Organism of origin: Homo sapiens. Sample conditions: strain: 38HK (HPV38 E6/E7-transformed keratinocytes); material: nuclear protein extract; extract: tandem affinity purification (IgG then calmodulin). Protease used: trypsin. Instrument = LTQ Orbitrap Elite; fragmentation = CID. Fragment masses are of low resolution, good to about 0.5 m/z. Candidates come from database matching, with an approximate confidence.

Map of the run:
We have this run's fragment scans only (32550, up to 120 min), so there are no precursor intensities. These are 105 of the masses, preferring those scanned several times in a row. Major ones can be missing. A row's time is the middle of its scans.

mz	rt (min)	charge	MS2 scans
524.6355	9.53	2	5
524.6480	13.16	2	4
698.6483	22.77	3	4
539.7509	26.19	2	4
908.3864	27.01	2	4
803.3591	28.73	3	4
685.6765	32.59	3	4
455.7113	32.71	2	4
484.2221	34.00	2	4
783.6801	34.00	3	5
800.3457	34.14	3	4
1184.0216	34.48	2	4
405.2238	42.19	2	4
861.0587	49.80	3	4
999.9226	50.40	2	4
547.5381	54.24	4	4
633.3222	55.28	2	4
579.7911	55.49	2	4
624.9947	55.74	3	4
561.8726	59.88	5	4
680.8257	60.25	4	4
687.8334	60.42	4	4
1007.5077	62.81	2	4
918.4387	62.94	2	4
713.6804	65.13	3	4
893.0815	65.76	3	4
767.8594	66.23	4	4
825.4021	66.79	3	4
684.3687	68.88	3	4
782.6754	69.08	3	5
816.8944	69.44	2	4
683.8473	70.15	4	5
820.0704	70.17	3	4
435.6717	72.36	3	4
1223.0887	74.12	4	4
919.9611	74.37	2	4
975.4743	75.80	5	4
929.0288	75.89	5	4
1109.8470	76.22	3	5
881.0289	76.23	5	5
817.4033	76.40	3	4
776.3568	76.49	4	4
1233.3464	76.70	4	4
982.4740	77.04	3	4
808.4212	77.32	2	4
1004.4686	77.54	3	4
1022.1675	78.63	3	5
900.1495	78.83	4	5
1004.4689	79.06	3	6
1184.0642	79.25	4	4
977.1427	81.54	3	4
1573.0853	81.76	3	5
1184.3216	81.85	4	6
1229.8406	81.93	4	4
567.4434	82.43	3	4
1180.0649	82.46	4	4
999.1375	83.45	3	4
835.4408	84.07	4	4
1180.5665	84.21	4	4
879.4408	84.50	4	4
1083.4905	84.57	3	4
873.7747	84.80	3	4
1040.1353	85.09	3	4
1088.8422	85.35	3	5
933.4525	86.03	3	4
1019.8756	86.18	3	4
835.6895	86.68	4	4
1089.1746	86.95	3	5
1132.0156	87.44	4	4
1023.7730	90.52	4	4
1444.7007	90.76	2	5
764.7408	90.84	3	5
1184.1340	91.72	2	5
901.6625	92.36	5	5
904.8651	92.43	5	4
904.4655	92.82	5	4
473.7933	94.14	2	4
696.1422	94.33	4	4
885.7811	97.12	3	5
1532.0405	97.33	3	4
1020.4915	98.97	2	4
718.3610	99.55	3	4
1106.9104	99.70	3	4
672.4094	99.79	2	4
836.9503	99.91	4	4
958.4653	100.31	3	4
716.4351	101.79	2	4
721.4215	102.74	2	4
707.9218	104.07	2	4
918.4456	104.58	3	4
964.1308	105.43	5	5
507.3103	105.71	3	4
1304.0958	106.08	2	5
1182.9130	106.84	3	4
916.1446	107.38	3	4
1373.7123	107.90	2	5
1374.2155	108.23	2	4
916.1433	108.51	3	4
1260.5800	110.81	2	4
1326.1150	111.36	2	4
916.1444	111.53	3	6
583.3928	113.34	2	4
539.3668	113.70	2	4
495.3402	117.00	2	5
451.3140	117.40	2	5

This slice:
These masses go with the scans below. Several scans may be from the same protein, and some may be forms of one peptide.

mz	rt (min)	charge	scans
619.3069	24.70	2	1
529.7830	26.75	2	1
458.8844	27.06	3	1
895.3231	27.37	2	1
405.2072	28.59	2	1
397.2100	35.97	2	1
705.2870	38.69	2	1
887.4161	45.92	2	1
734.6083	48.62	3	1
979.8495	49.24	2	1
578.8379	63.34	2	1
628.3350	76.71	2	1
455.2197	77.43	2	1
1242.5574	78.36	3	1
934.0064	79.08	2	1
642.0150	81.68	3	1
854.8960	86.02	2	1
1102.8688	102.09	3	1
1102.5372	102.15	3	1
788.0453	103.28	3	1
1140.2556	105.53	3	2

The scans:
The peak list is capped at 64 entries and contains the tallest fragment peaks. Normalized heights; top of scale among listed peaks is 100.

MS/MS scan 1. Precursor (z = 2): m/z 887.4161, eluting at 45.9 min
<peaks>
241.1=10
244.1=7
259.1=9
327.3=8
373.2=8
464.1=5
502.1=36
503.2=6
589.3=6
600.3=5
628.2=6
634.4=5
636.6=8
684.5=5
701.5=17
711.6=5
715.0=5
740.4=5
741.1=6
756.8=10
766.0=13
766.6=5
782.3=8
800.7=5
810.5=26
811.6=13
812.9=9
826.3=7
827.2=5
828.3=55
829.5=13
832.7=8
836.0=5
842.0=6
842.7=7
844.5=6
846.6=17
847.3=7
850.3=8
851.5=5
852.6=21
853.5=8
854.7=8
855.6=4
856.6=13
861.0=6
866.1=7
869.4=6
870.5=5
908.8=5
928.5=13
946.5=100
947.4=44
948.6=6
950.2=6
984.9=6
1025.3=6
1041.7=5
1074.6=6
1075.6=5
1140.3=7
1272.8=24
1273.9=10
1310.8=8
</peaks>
Rank 1: [+57.0215]-SVEEPTQPGGTGLSDSR, low
Protein: Kinesin light chain 2 (KLC2, Q9H0B6), if the peptide is right
Fragment annotation: y10+ = 946.5 | b7+ = 828.3 | y10+ 13C = 947.4 | b4+ = 502.1 | b7-H2O+ = 810.5 | y13+ = 1272.8 | y14++ = 701.5 | y15++ = 766.0 | y10-H2O+ = 928.5 | b7-H2O+ 13C = 811.6 | y13+ 13C = 1273.9 | b13+ = 1310.8 | b3+ = 373.2 | y11+ = 1074.6 | b4+ 13C = 503.2 | y4+ = 464.1 | y6+ = 634.4 | y11+ 13C = 1075.6

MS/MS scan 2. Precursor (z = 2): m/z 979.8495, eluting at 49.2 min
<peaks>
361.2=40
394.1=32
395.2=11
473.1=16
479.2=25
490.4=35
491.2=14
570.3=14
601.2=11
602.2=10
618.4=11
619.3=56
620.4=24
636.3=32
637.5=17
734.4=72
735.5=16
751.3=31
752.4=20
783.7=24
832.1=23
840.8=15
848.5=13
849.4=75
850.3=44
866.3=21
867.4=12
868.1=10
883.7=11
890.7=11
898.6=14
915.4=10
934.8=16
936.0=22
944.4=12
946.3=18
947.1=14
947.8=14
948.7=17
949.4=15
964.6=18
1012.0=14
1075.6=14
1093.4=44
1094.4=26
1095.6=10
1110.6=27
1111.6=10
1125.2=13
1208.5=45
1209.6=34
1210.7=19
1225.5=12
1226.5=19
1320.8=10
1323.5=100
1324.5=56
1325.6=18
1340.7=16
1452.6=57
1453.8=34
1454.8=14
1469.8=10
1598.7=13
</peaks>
Rank 1: YDDLEDDEDDDEEGER, high
Protein: Iroquois-class homeodomain protein IRX-2 (IRX2, Q9BZI1)
Fragment annotation: y11+ = 1323.5 | y7+ = 849.4 | y6+ = 734.4 | y12+ = 1452.6 | y11+ 13C = 1324.5 | y5+ = 619.3 | y10+ = 1208.5 | y7+ 13C = 850.3 | y9+ = 1093.4 | y3+ = 361.2 | y4+ = 490.4 | y12+ 13C = 1453.8 | y10+ 13C = 1209.6 | b5+ = 636.3 | b3+ = 394.1 | b6+ = 751.3 | b9+ = 1110.6 | y9+ 13C = 1094.4 | a4+ = 479.2 | y5+ 13C = 620.4 | b7+ = 866.3 | y8+ = 964.6 | y6+ 13C = 735.5 | y14++ = 840.8 | y15++ = 898.6 | b7-H2O+ = 848.5 | b13+ = 1598.7 | b7+ 13C = 867.4 | b10+ = 1225.5 | b5-H2O+ = 618.4 | b3+ 13C = 395.2 | y5-H2O+ = 601.2 | b9+ 13C = 1111.6

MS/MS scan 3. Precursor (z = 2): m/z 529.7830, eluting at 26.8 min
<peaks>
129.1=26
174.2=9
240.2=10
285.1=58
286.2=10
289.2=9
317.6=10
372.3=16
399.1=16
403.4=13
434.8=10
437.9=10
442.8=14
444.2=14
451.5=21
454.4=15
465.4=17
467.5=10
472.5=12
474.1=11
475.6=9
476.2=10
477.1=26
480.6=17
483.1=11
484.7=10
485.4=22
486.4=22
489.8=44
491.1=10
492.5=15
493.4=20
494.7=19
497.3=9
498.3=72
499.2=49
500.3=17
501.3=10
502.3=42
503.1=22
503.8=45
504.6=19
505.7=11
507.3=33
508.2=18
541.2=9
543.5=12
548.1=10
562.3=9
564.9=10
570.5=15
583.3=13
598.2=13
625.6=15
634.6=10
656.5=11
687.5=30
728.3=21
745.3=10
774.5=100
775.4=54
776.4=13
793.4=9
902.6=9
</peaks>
Rank 1: [+57.0215]-VQSGNINAAK, fairly high
Protein: T-complex protein 1 subunit gamma (CCT3, P49368)
Fragment annotation: y8+ = 774.5 | b2+ = 285.1 | y8+ 13C = 775.4 | y7+ = 687.5 | a1+ or y1-H2O+ = 129.1 | b3+ = 372.3 | y4+ = 403.4 | b5+ = 543.5 | b6+ = 656.5 | y9+ = 902.6 | y3+ = 289.2

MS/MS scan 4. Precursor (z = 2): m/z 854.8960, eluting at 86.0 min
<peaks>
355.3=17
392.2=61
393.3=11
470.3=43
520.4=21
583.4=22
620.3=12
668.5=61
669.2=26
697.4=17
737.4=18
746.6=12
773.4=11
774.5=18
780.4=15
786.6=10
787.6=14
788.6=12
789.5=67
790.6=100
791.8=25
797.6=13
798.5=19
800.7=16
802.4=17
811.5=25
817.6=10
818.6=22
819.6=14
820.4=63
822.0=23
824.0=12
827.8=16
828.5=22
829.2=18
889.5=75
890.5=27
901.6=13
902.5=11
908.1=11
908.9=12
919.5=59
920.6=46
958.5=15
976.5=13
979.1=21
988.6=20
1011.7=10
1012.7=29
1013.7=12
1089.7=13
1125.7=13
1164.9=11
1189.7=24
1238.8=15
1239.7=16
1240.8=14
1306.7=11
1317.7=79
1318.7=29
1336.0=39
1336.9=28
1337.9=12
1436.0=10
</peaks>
Rank 1: DASEGC[+57.0215]TVVGGGVQPYL, high
Protein: Iroquois-class homeodomain protein IRX-2 (IRX2, Q9BZI1)
Fragment annotation: y8+ = 790.6 | b14+ = 1317.7 | y9+ = 889.5 | b8+ = 820.4 | y3+ = 392.2 | b9+ = 919.5 | b14+ 13C = 1318.7 | y9+ 13C = 890.5 | b13+ = 1189.7 | y4+ = 520.4 | y10+ = 988.6 | b8-H2O+ = 802.4 | b10-H2O+ = 958.5 | b9-H2O+ = 901.6 | b10+ = 976.5 | y11+ = 1089.7 | b6+ = 620.3 | y13+ = 1306.7 | y3+ 13C = 393.3

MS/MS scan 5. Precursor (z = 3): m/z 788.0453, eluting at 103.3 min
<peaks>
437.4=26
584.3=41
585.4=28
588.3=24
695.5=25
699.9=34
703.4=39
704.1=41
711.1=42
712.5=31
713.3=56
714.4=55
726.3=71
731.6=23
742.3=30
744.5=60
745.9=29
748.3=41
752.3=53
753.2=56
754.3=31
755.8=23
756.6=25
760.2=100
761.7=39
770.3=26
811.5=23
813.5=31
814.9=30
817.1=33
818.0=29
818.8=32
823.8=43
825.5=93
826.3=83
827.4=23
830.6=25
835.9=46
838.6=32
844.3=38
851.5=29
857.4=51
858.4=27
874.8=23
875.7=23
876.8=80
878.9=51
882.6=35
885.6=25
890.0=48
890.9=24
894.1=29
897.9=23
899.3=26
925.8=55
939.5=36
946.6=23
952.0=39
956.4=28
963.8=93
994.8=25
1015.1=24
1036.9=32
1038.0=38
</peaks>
Rank 1: VANVEYFPEESSALIEFFDR, fairly high
Protein: Protein mono-ADP-ribosyltransferase PARP14 (PARP14, Q460N5)
Fragment annotation: b15++ = 825.5 | b17++ = 963.8 | y5+ = 713.3 | y15++ = 925.8 | b16++ = 890.0 | y4+ = 584.3 | y14++ = 844.3 | y7+ = 939.5 | b18++ = 1036.9 | b13++ = 712.5 | y3+ = 437.4 | y13++ = 770.3

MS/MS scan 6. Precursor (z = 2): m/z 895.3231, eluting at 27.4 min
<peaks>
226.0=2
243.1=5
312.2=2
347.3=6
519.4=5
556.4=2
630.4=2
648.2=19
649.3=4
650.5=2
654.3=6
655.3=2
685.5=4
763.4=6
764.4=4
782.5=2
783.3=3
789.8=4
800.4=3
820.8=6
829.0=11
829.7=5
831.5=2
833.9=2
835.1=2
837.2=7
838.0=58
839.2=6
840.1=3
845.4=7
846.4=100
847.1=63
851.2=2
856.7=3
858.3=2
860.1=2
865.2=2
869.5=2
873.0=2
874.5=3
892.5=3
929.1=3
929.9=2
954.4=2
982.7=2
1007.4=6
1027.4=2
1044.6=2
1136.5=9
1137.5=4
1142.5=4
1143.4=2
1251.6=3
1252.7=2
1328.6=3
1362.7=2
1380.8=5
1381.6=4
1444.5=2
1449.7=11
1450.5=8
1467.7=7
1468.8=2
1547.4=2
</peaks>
Rank 1: NKS[+79.9663]EDEDEDEGDATR, high
Protein: Iroquois-class homeodomain protein IRX-2 (IRX2, Q9BZI1)
Fragment annotation: precursor-H3PO4++ = 846.4 | y14++ = 838.0 | y6+ = 648.2 | y13-H3PO4+ = 1449.7 | y10+ = 1136.5 | y13-H3PO4+ 13C = 1450.5 | y9+ = 1007.4 | b5+ = 654.3 | y7+ = 763.4 | y3+ = 347.3 | y5+ = 519.4 | b2+ = 243.1 | b6-H3PO4+ = 685.5 | b9+ = 1142.5 | y6+ 13C = 649.3 | y10+ 13C = 1137.5 | y8+ = 892.5 | b6+ = 783.3 | y11+ = 1251.6 | y8-H2O+ = 874.5 | b7-H3PO4+ = 800.4 | b11+ = 1328.6 | b3-H3PO4+ = 312.2 | y13+ = 1547.4 | b9-H3PO4+ = 1044.6 | b8+ = 1027.4 | b5-H3PO4+ = 556.4 | b5+ 13C = 655.3 | y11+ 13C = 1252.7 | b9+ 13C = 1143.4

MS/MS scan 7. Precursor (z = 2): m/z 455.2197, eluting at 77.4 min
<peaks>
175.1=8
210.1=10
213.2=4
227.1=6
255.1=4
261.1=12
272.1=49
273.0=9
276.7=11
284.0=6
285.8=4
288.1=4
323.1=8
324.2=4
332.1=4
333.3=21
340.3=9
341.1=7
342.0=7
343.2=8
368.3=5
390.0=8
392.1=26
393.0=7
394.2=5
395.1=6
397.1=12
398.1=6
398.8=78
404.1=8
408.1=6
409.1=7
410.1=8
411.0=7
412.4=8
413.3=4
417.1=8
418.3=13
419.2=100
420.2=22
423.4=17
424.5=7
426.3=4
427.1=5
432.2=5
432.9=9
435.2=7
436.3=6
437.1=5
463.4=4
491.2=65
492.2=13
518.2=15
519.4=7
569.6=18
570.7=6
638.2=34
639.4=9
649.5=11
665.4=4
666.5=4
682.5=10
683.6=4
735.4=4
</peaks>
Rank 1: [+42.0106]-AMM[+15.9949]VFPR, fairly high / [+42.0106]-AM[+15.9949]MVFPR, very low
The fragments leave the site open.
Protein: Kinesin light chain 2 (KLC2, Q9H0B6)
Fragment annotation (best match): y3+ = 419.2 | y6++ = 398.8 | b4+ = 491.2 | y2+ = 272.1 | b5+ = 638.2 | b3+ = 392.1 | y3+ 13C = 420.2 | y5++ = 333.3 | y4+ = 518.2 | b4+ 13C = 492.2 | b5+ 13C = 639.4 | y1+ = 175.1 | b3+ 13C = 393.0 | b2-H2O+ = 227.1 | b6+ = 735.4 | y5+ = 665.4 | y2-NH3+ = 255.1

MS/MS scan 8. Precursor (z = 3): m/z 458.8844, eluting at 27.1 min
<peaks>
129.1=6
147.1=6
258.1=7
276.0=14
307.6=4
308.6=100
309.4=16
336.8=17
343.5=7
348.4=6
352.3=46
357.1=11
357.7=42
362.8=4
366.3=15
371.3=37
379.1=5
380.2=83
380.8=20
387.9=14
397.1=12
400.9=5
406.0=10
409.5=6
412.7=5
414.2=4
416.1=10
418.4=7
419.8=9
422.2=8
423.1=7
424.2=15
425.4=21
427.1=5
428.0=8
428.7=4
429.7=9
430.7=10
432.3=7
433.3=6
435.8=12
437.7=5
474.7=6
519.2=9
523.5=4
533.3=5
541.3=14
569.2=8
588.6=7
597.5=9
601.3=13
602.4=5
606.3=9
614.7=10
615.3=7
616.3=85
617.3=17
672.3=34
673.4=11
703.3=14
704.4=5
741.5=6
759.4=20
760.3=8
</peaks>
Rank 1: KLDEDASPNEEK, high
Protein: Kinesin light chain 2 (KLC2, Q9H0B6)
Fragment annotation: y5++ = 308.6 | y5+ = 616.3 | b7++ = 380.2 | y6++ = 352.3 | b7-H2O++ = 371.3 | b6+ = 672.3 | b7+ = 759.4 | b6++ = 336.8 | y5+ 13C = 617.3 | y2+ = 276.0 | y6+ = 703.3 | b10-H2O++ = 541.3 | y7++ = 387.9 | b5+ = 601.3 | b3+ = 357.1 | b6+ 13C = 673.4 | b11++ or y11-H2O++ = 614.7 | b8-H2O++ = 419.8 | y4+ = 519.2 | b7+ 13C = 760.3 | y2-H2O+ = 258.1 | y1+ = 147.1 | b5+ 13C = 602.4 | y6+ 13C = 704.4 | b8++ = 428.7

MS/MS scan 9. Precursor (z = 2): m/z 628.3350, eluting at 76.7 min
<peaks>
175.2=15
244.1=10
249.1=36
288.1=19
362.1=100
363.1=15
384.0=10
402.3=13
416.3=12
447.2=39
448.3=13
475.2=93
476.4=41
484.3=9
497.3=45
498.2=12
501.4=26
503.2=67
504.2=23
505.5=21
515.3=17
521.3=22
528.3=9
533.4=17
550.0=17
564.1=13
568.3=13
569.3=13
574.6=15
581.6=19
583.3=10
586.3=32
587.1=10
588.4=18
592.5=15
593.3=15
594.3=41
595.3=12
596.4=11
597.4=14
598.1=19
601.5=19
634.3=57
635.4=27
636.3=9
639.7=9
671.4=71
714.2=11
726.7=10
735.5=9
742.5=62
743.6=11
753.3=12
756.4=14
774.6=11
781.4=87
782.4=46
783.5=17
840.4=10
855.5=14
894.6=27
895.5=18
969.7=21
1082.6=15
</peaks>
Rank 1: [-17.0265]-QHLLFMSQIR, high
Protein: Kinesin light chain 2 (KLC2, Q9H0B6)
Fragment annotation: b3+ = 362.1 | b4+ = 475.2 | y6+ = 781.4 | y4+ = 503.2 | y5+ = 634.3 | y6+ 13C = 782.4 | a4+ = 447.2 | b2+ = 249.1 | y5+ 13C = 635.4 | y7+ = 894.6 | y4+ 13C = 504.2 | y2+ = 288.1 | y7+ 13C = 895.5 | b3+ 13C = 363.1 | y1+ = 175.2 | b6+ = 753.3 | y3+ = 416.3 | b7+ = 840.4

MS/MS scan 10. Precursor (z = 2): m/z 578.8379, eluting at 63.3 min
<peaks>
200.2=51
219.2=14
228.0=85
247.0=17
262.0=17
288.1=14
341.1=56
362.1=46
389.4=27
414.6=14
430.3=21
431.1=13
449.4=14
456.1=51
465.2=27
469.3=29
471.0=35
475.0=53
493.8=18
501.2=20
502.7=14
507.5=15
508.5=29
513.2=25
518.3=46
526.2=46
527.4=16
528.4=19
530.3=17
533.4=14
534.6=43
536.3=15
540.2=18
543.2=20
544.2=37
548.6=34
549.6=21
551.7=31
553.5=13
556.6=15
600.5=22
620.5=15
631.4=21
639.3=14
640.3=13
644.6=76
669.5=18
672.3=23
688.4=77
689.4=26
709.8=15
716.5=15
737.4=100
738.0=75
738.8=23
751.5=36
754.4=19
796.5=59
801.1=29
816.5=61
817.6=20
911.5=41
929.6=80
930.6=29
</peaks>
Rank 1: [+57.0215]-AVIQGLETLR, medium
Protein: Kinesin light chain 2 (KLC2, Q9H0B6), if the peptide is right
Fragment annotation: b2+ = 228.0 | y8+ = 929.6 | y6+ = 688.4 | y7+ = 816.5 | b3+ = 341.1 | a2+ = 200.2 | y4+ = 518.3 | b5+ = 526.2 | y8+ 13C = 930.6 | b4+ = 469.3 | y3+ = 389.4 | y6+ 13C = 689.4 | y5+ = 631.4 | y4-NH3+ = 501.2 | y7+ 13C = 817.6 | b6+ = 639.3 | y2+ = 288.1

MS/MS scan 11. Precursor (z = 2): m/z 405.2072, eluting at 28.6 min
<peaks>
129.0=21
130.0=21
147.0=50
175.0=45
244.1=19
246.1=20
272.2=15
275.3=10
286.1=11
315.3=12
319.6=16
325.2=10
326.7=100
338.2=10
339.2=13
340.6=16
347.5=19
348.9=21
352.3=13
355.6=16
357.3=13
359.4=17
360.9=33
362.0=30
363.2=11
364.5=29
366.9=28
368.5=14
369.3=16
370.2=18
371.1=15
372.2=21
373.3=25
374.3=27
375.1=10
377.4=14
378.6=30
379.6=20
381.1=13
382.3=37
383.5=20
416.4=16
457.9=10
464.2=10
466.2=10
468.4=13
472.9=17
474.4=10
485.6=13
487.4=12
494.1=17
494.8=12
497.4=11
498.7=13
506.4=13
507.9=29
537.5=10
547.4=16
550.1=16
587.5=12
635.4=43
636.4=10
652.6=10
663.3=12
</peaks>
Rank 1: SSEM[+15.9949]LVK, high
Protein: Kinesin light chain 2 (KLC2, Q9H0B6)
Fragment annotation: y1+ or a2+ = 147.0 | b2+ = 175.0 | y5+ = 635.4 | y2+ = 246.1 | y3+ = 359.4 | y4+ = 506.4 | b6+ = 663.3 | b3-H2O+ = 286.1 | y5+ 13C = 636.4

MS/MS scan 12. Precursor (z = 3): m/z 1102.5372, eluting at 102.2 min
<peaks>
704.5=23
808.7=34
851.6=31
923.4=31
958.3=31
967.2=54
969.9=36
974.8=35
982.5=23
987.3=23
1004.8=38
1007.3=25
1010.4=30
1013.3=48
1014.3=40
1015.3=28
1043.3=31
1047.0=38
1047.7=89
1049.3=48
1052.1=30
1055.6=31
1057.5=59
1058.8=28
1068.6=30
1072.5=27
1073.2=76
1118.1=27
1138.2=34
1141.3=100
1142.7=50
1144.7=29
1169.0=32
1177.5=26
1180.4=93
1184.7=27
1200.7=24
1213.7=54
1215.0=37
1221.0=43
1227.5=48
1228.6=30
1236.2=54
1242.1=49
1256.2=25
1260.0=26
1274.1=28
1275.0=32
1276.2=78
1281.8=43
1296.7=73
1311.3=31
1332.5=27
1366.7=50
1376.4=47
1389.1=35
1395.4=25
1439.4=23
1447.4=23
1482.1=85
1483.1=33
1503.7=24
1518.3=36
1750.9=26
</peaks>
Rank 1: [+42.0106]-SYPQGYLYQAPGSLALYSC[+57.0215]PAYGASALAAPR, low
Protein: Iroquois-class homeodomain protein IRX-2 (IRX2, Q9BZI1), if the peptide is right
Fragment annotation: y11+ = 1047.7 | b28++ = 1482.1 | b10+ = 1213.7 | b9+ = 1142.7 | y21++ = 1047.0 | b24++ = 1311.3 | b7+ = 851.6 | b17++ = 958.3 | y12+ = 1144.7

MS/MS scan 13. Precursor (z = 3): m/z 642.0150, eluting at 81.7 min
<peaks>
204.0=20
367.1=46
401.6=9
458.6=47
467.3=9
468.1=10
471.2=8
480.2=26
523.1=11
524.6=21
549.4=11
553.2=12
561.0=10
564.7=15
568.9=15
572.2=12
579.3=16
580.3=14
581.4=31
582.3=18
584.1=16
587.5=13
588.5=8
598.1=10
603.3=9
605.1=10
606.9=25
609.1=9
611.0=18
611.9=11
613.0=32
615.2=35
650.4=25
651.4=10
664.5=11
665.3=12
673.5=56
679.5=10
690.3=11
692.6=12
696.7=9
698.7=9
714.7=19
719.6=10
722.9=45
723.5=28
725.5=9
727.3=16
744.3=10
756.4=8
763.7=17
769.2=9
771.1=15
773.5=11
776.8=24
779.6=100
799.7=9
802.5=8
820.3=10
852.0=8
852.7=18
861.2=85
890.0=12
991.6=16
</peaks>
Rank 1: [+57.0215]-DHPAVAATLNNLAVLYGK, low / DH[+57.0215]PAVAATLNNLAVLYGK, very low
The fragments leave the site open.
Protein: Kinesin light chain 2 (KLC2, Q9H0B6) (or a close relative), if the peptide is right
Fragment annotation (best match): b15++ = 779.6 | b16++ = 861.2 | b13++ = 673.5 | y3+ = 367.1 | b14++ = 722.9 | b11++ = 581.4 | y4+ = 480.2 | y6+ = 650.4 | b10++ = 524.6 | y2+ = 204.0 | y9+ = 991.6 | y5+ = 579.3 | y10++ = 553.2 | b8+ = 820.3 | y6+ 13C = 651.4 | b9++ = 467.3 | y11++ = 603.3 | b16-H2O++ = 852.0

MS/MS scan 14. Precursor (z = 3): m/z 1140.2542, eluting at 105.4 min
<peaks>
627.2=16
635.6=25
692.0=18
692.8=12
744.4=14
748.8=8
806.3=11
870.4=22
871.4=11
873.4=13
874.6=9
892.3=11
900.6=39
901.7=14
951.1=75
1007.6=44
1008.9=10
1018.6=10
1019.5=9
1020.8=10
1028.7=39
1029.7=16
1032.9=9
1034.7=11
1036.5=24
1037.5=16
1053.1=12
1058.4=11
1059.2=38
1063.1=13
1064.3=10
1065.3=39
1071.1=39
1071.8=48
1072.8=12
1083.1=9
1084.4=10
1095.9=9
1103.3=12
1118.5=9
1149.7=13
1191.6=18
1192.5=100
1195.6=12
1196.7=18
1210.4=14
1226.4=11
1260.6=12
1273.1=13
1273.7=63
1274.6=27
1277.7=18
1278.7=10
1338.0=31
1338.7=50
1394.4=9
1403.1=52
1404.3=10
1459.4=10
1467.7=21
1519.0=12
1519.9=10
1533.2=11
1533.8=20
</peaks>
Rank 1: ILQMEEEYIQQLC[+57.0215]EDIIQLKPDVVITEK with an M+1 precursor, low / ILQMEEEYIQQLC[+57.0215]EDIIQ[+0.9840]LKPDVVITEK, very low
A deamidated peptide is hard to tell from a heavier isotope of the unmodified one.
Protein: T-complex protein 1 subunit gamma (CCT3, P49368), if the peptide is right
Fragment annotation (best match): y18++ = 1071.1 | y9+ = 1028.7 | y8+ = 900.6 | y22++ = 1338.0 | y11++ = 635.6 | b8+ = 1036.5 | y15++ = 870.4 | y20++ = 1191.6 | b10+ = 1277.7 | b8+ 13C = 1037.5 | y9+ 13C = 1029.7 | b6+ = 744.4 | y8+ 13C = 901.7 | y21++ = 1273.1 | b9+ = 1149.7 | b7+ = 873.4 | b12+ = 1519.0 | b10-NH3+ = 1260.6 | y14++ = 806.3 | b10+ 13C = 1278.7 | b12+ 13C = 1519.9 | b16++ or b8-H2O+ = 1018.6 | y13++ = 748.8

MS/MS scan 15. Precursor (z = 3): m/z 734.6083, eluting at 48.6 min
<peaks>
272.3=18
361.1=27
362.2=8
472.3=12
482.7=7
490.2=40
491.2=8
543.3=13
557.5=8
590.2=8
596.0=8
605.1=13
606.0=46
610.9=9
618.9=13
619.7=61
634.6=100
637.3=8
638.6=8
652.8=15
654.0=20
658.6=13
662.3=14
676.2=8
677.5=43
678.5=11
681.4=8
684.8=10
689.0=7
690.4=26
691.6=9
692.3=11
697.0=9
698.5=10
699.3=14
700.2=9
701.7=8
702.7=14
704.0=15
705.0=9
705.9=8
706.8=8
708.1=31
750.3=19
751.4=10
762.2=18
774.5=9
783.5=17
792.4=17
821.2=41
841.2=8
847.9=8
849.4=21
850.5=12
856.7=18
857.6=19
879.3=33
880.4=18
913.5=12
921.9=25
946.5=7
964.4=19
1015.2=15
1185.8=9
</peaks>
Compared with scan 2, this peptide measures about 243.12 Da heavier. Shared peaks include that scan's y3+, y4+, y7+, y8+ and y14++. Shifted by that mass: scan 2's b3+ to 637.3 (b5+ here), b5+ to 879.3 (b7+ here).
Rank 1: DKYDDLEDDEDDDEEGER, high
Protein: Iroquois-class homeodomain protein IRX-2 (IRX2, Q9BZI1)
Fragment annotation: b10++ = 619.7 | b11++ = 677.5 | y4+ = 490.2 | b7+ = 879.3 | y3+ = 361.1 | y7+ = 849.4 | b6+ = 750.3 | y8+ = 964.4 | b14++ = 856.7 | b7+ 13C = 880.4 | y13++ or b13-H2O++ = 783.5 | b13++ = 792.4 | y11++ = 662.3 | y7+ 13C = 850.5 | b6+ 13C = 751.4 | b10-H2O++ = 610.9 | b5+ = 637.3 | y3+ 13C = 362.2 | b14-H2O++ = 847.9 | y4+ 13C = 491.2 | y14++ = 841.2 | y8-H2O+ = 946.5 | y8++ = 482.7

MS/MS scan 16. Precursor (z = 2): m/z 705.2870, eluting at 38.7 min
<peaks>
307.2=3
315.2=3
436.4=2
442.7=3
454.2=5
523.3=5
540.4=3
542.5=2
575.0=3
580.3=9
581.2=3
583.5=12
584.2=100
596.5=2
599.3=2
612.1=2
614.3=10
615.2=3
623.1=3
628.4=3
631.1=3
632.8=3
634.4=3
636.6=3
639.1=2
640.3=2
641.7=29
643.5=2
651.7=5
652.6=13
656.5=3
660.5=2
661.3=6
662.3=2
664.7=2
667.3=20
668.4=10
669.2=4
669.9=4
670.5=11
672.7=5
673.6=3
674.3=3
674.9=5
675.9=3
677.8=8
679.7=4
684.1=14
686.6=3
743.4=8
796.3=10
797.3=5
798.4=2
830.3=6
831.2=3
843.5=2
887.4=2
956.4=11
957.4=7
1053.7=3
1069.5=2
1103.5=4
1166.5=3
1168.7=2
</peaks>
Rank 1: AGDPLC[+57.0215]ESGSEC[+57.0215]K, high
Protein: Iroquois-class homeodomain protein IRX-2 (IRX2, Q9BZI1)
Fragment annotation: y10++ = 584.2 | y11++ = 641.7 | y6+ = 667.3 | y8+ = 956.4 | y6+ 13C = 668.4 | b6+ = 614.3 | y7+ = 796.3 | y5+ = 580.3 | b7+ = 743.4 | y8+ 13C = 957.4 | b8+ = 830.3 | y7+ 13C = 797.3 | y4+ = 523.3 | b5+ = 454.2 | b11+ = 1103.5 | b6+ 13C = 615.2 | b8+ 13C = 831.2 | y5+ 13C = 581.2 | y10+ = 1166.5 | y2+ = 307.2 | y9+ = 1069.5 | b9+ = 887.4

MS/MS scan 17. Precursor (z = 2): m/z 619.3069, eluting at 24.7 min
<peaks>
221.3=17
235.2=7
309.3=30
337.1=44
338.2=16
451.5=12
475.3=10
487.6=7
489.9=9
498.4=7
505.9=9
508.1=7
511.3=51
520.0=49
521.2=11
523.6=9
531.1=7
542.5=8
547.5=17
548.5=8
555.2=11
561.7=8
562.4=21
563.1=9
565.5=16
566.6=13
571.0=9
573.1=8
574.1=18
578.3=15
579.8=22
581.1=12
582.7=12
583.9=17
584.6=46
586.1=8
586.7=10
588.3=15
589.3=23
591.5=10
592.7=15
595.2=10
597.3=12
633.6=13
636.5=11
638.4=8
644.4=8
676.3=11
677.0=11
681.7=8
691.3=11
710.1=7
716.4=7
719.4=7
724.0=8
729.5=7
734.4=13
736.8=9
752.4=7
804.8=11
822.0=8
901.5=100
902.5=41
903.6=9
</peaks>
Rank 1: AGAHPLESHYR, high
Protein: Iroquois-class homeodomain protein IRX-2 (IRX2, Q9BZI1)
Fragment annotation: y7+ = 901.5 | y8++ = 520.0 | b4+ = 337.1 | y7+ 13C = 902.5 | a4+ = 309.3 | y4+ = 562.4 | y10++ = 583.9 | b6+ = 547.5 | y2+ = 338.2 | y7++ = 451.5 | y5+ = 691.3 | y3+ = 475.3 | b6+ 13C = 548.5

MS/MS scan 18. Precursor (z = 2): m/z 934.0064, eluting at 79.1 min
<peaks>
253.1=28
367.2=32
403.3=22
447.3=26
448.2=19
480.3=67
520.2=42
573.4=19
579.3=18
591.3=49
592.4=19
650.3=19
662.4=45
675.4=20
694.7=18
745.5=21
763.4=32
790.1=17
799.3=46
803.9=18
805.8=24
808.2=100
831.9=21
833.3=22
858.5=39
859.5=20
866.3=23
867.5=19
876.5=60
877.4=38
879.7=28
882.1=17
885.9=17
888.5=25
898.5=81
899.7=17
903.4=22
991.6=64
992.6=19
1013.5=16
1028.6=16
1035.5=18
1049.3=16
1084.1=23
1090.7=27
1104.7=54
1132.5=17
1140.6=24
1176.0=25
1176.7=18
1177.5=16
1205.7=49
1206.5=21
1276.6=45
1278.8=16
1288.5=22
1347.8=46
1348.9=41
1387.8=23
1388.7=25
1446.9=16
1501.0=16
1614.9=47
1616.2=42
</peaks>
Rank 1: DHPAVAATLNNLAVLYGK, high
Protein: Kinesin light chain 2 (KLC2, Q9H0B6) (or a close relative)
Fragment annotation: y16++ = 808.2 | y4+ = 480.3 | y9+ = 991.6 | b9+ = 876.5 | y10+ = 1104.7 | y11+ = 1205.7 | b6+ = 591.3 | y16+ = 1614.9 | y13+ = 1347.8 | y12+ = 1276.6 | b7+ = 662.4 | b5+ = 520.2 | y13+ 13C = 1348.9 | b9-H2O+ = 858.5 | b9+ 13C = 877.4 | b8+ or y7+ = 763.4 | y3+ = 367.2 | b2+ = 253.1 | b14+ 13C = 1388.7 | b14+ = 1387.8 | b13+ = 1288.5 | b4-H2O+ = 403.3 | y11+ 13C = 1206.5 | b9-H2O+ 13C = 859.5 | b6-H2O+ = 573.4 | y9+ 13C = 992.6 | b6+ 13C = 592.4 | y6+ = 650.3 | y5+ = 579.3 | y14+ = 1446.9

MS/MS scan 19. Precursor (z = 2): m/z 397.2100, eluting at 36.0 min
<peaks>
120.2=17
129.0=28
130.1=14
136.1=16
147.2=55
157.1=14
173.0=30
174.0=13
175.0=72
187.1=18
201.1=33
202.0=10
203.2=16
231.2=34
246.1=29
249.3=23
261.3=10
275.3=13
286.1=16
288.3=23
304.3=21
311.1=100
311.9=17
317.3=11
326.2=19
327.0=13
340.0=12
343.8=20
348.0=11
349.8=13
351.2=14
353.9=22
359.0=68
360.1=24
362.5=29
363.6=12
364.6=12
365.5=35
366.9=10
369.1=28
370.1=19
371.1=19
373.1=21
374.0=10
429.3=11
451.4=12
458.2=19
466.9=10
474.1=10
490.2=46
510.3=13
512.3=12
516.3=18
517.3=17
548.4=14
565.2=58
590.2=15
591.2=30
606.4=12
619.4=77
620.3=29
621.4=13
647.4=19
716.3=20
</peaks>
Compared with scan 11, this peptide measures about 15.99 Da lighter. The peaks in common include that scan's b2+, y2+ and y3+. Shifted by that mass: that scan's b6+ to 647.4, y4+ to 490.2, y5+ to 619.4.
Rank 1: SSEMLVK, high
Protein: Kinesin light chain 2 (KLC2, Q9H0B6)
Fragment annotation: y5+ = 619.4 | b2+ = 175.0 | y3+ = 359.0 | y1+ = 147.2 | y4+ = 490.2 | y5+ 13C = 620.3 | y2+ = 246.1 | y3+ 13C = 360.1 | b6+ = 647.4 | b3-H2O+ = 286.1 | b2-H2O+ = 157.1

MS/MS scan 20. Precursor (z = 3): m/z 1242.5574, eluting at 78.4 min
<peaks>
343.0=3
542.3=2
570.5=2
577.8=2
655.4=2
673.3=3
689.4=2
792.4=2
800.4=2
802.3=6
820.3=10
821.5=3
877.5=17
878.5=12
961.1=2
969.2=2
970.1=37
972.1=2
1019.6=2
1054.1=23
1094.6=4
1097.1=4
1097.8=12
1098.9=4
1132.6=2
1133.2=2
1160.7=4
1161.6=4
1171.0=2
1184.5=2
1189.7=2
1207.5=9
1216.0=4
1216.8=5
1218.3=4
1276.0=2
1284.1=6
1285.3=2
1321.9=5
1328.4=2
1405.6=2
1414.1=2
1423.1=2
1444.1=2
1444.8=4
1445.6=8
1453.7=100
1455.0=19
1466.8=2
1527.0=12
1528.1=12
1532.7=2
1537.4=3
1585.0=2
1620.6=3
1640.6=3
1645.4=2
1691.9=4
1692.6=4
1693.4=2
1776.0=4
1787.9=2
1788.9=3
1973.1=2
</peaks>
Rank 1: no peptide assigned

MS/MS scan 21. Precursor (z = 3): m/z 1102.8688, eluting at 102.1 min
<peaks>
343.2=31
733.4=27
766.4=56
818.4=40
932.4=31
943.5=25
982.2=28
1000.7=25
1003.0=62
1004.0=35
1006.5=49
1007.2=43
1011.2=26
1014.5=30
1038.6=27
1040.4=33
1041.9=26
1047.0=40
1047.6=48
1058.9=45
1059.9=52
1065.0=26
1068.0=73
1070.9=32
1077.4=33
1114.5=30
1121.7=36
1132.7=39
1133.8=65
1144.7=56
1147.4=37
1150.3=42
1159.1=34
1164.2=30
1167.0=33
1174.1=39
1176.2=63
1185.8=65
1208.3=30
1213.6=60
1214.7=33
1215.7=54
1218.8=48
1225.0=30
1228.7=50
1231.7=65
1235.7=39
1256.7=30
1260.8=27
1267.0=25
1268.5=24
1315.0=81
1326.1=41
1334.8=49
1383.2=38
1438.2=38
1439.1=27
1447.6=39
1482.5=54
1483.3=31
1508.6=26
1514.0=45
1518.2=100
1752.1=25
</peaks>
Rank 1: [+43.0058]-SYPQGYLYQAPGSLALYSC[+57.0215]PAYGASALAAPR, low
Protein: Iroquois-class homeodomain protein IRX-2 (IRX2, Q9BZI1), if the peptide is right
Fragment annotation: b29++ = 1518.2 | y12+ = 1144.7 | b28++ = 1482.5 | y11+ = 1047.6 | y21++ = 1047.0 | b27++ = 1447.6 | b27-H2O++ = 1438.2 | b20-H2O++ = 1121.7 | y3+ = 343.2 | b23-H2O++ = 1267.0

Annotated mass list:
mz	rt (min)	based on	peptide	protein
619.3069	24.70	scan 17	AGAHPLESHYR	IRX2
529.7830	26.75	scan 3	[+57.0215]-VQSGNINAAK	CCT3
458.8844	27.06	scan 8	KLDEDASPNEEK	KLC2
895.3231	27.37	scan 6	NKS[+79.9663]EDEDEDEGDATR	IRX2
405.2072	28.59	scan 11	SSEM[+15.9949]LVK	KLC2
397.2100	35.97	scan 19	SSEMLVK	KLC2
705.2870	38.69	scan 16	AGDPLC[+57.0215]ESGSEC[+57.0215]K	IRX2
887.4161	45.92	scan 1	[+57.0215]-SVEEPTQPGGTGLSDSR (only a guess)	KLC2, if the peptide is right
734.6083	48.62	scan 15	DKYDDLEDDEDDDEEGER	IRX2
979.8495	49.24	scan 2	YDDLEDDEDDDEEGER	IRX2
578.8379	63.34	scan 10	[+57.0215]-AVIQGLETLR (uncertain)	KLC2, if the peptide is right
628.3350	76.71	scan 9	[-17.0265]-QHLLFMSQIR	KLC2
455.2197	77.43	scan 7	[+42.0106]-AMM[+15.9949]VFPR (site uncertain)	KLC2
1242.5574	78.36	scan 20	unassigned	-
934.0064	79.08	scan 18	DHPAVAATLNNLAVLYGK	KLC2 (or a close relative)
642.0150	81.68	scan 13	[+57.0215]-DHPAVAATLNNLAVLYGK (only a guess)	KLC2 (or a close relative), if the peptide is right
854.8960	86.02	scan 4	DASEGC[+57.0215]TVVGGGVQPYL	IRX2
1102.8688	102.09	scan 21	[+43.0058]-SYPQGYLYQAPGSLALYSC[+57.0215]PAYGASALAAPR (only a guess)	IRX2, if the peptide is right
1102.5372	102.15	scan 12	[+42.0106]-SYPQGYLYQAPGSLALYSC[+57.0215]PAYGASALAAPR (uncertain)	IRX2, if the peptide is right
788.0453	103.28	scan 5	VANVEYFPEESSALIEFFDR	PARP14
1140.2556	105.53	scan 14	ILQMEEEYIQQLC[+57.0215]EDIIQLKPDVVITEK with an M+1 precursor (uncertain)	CCT3, if the peptide is right

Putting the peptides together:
- Scans 2, 4, 6, 15, 16 and 17: 6 peptides of Iroquois-class homeodomain protein IRX-2 (IRX2, Q9BZI1). These scans cover residues 184-198, 245-275, 434-444 and 455-471 of its 471 residues. Scans 12 and 21 may belong here too.
- Scans 7, 8, 9, 11, 18 and 19: 5 peptides of Kinesin light chain 2 (KLC2, Q9H0B6). These scans cover residues 2-8, 135-156, 277-294 and 556-562 of its 622 residues. 1 of the peptides could also come from a close relative. Scans 1, 10 and 13 may belong here too.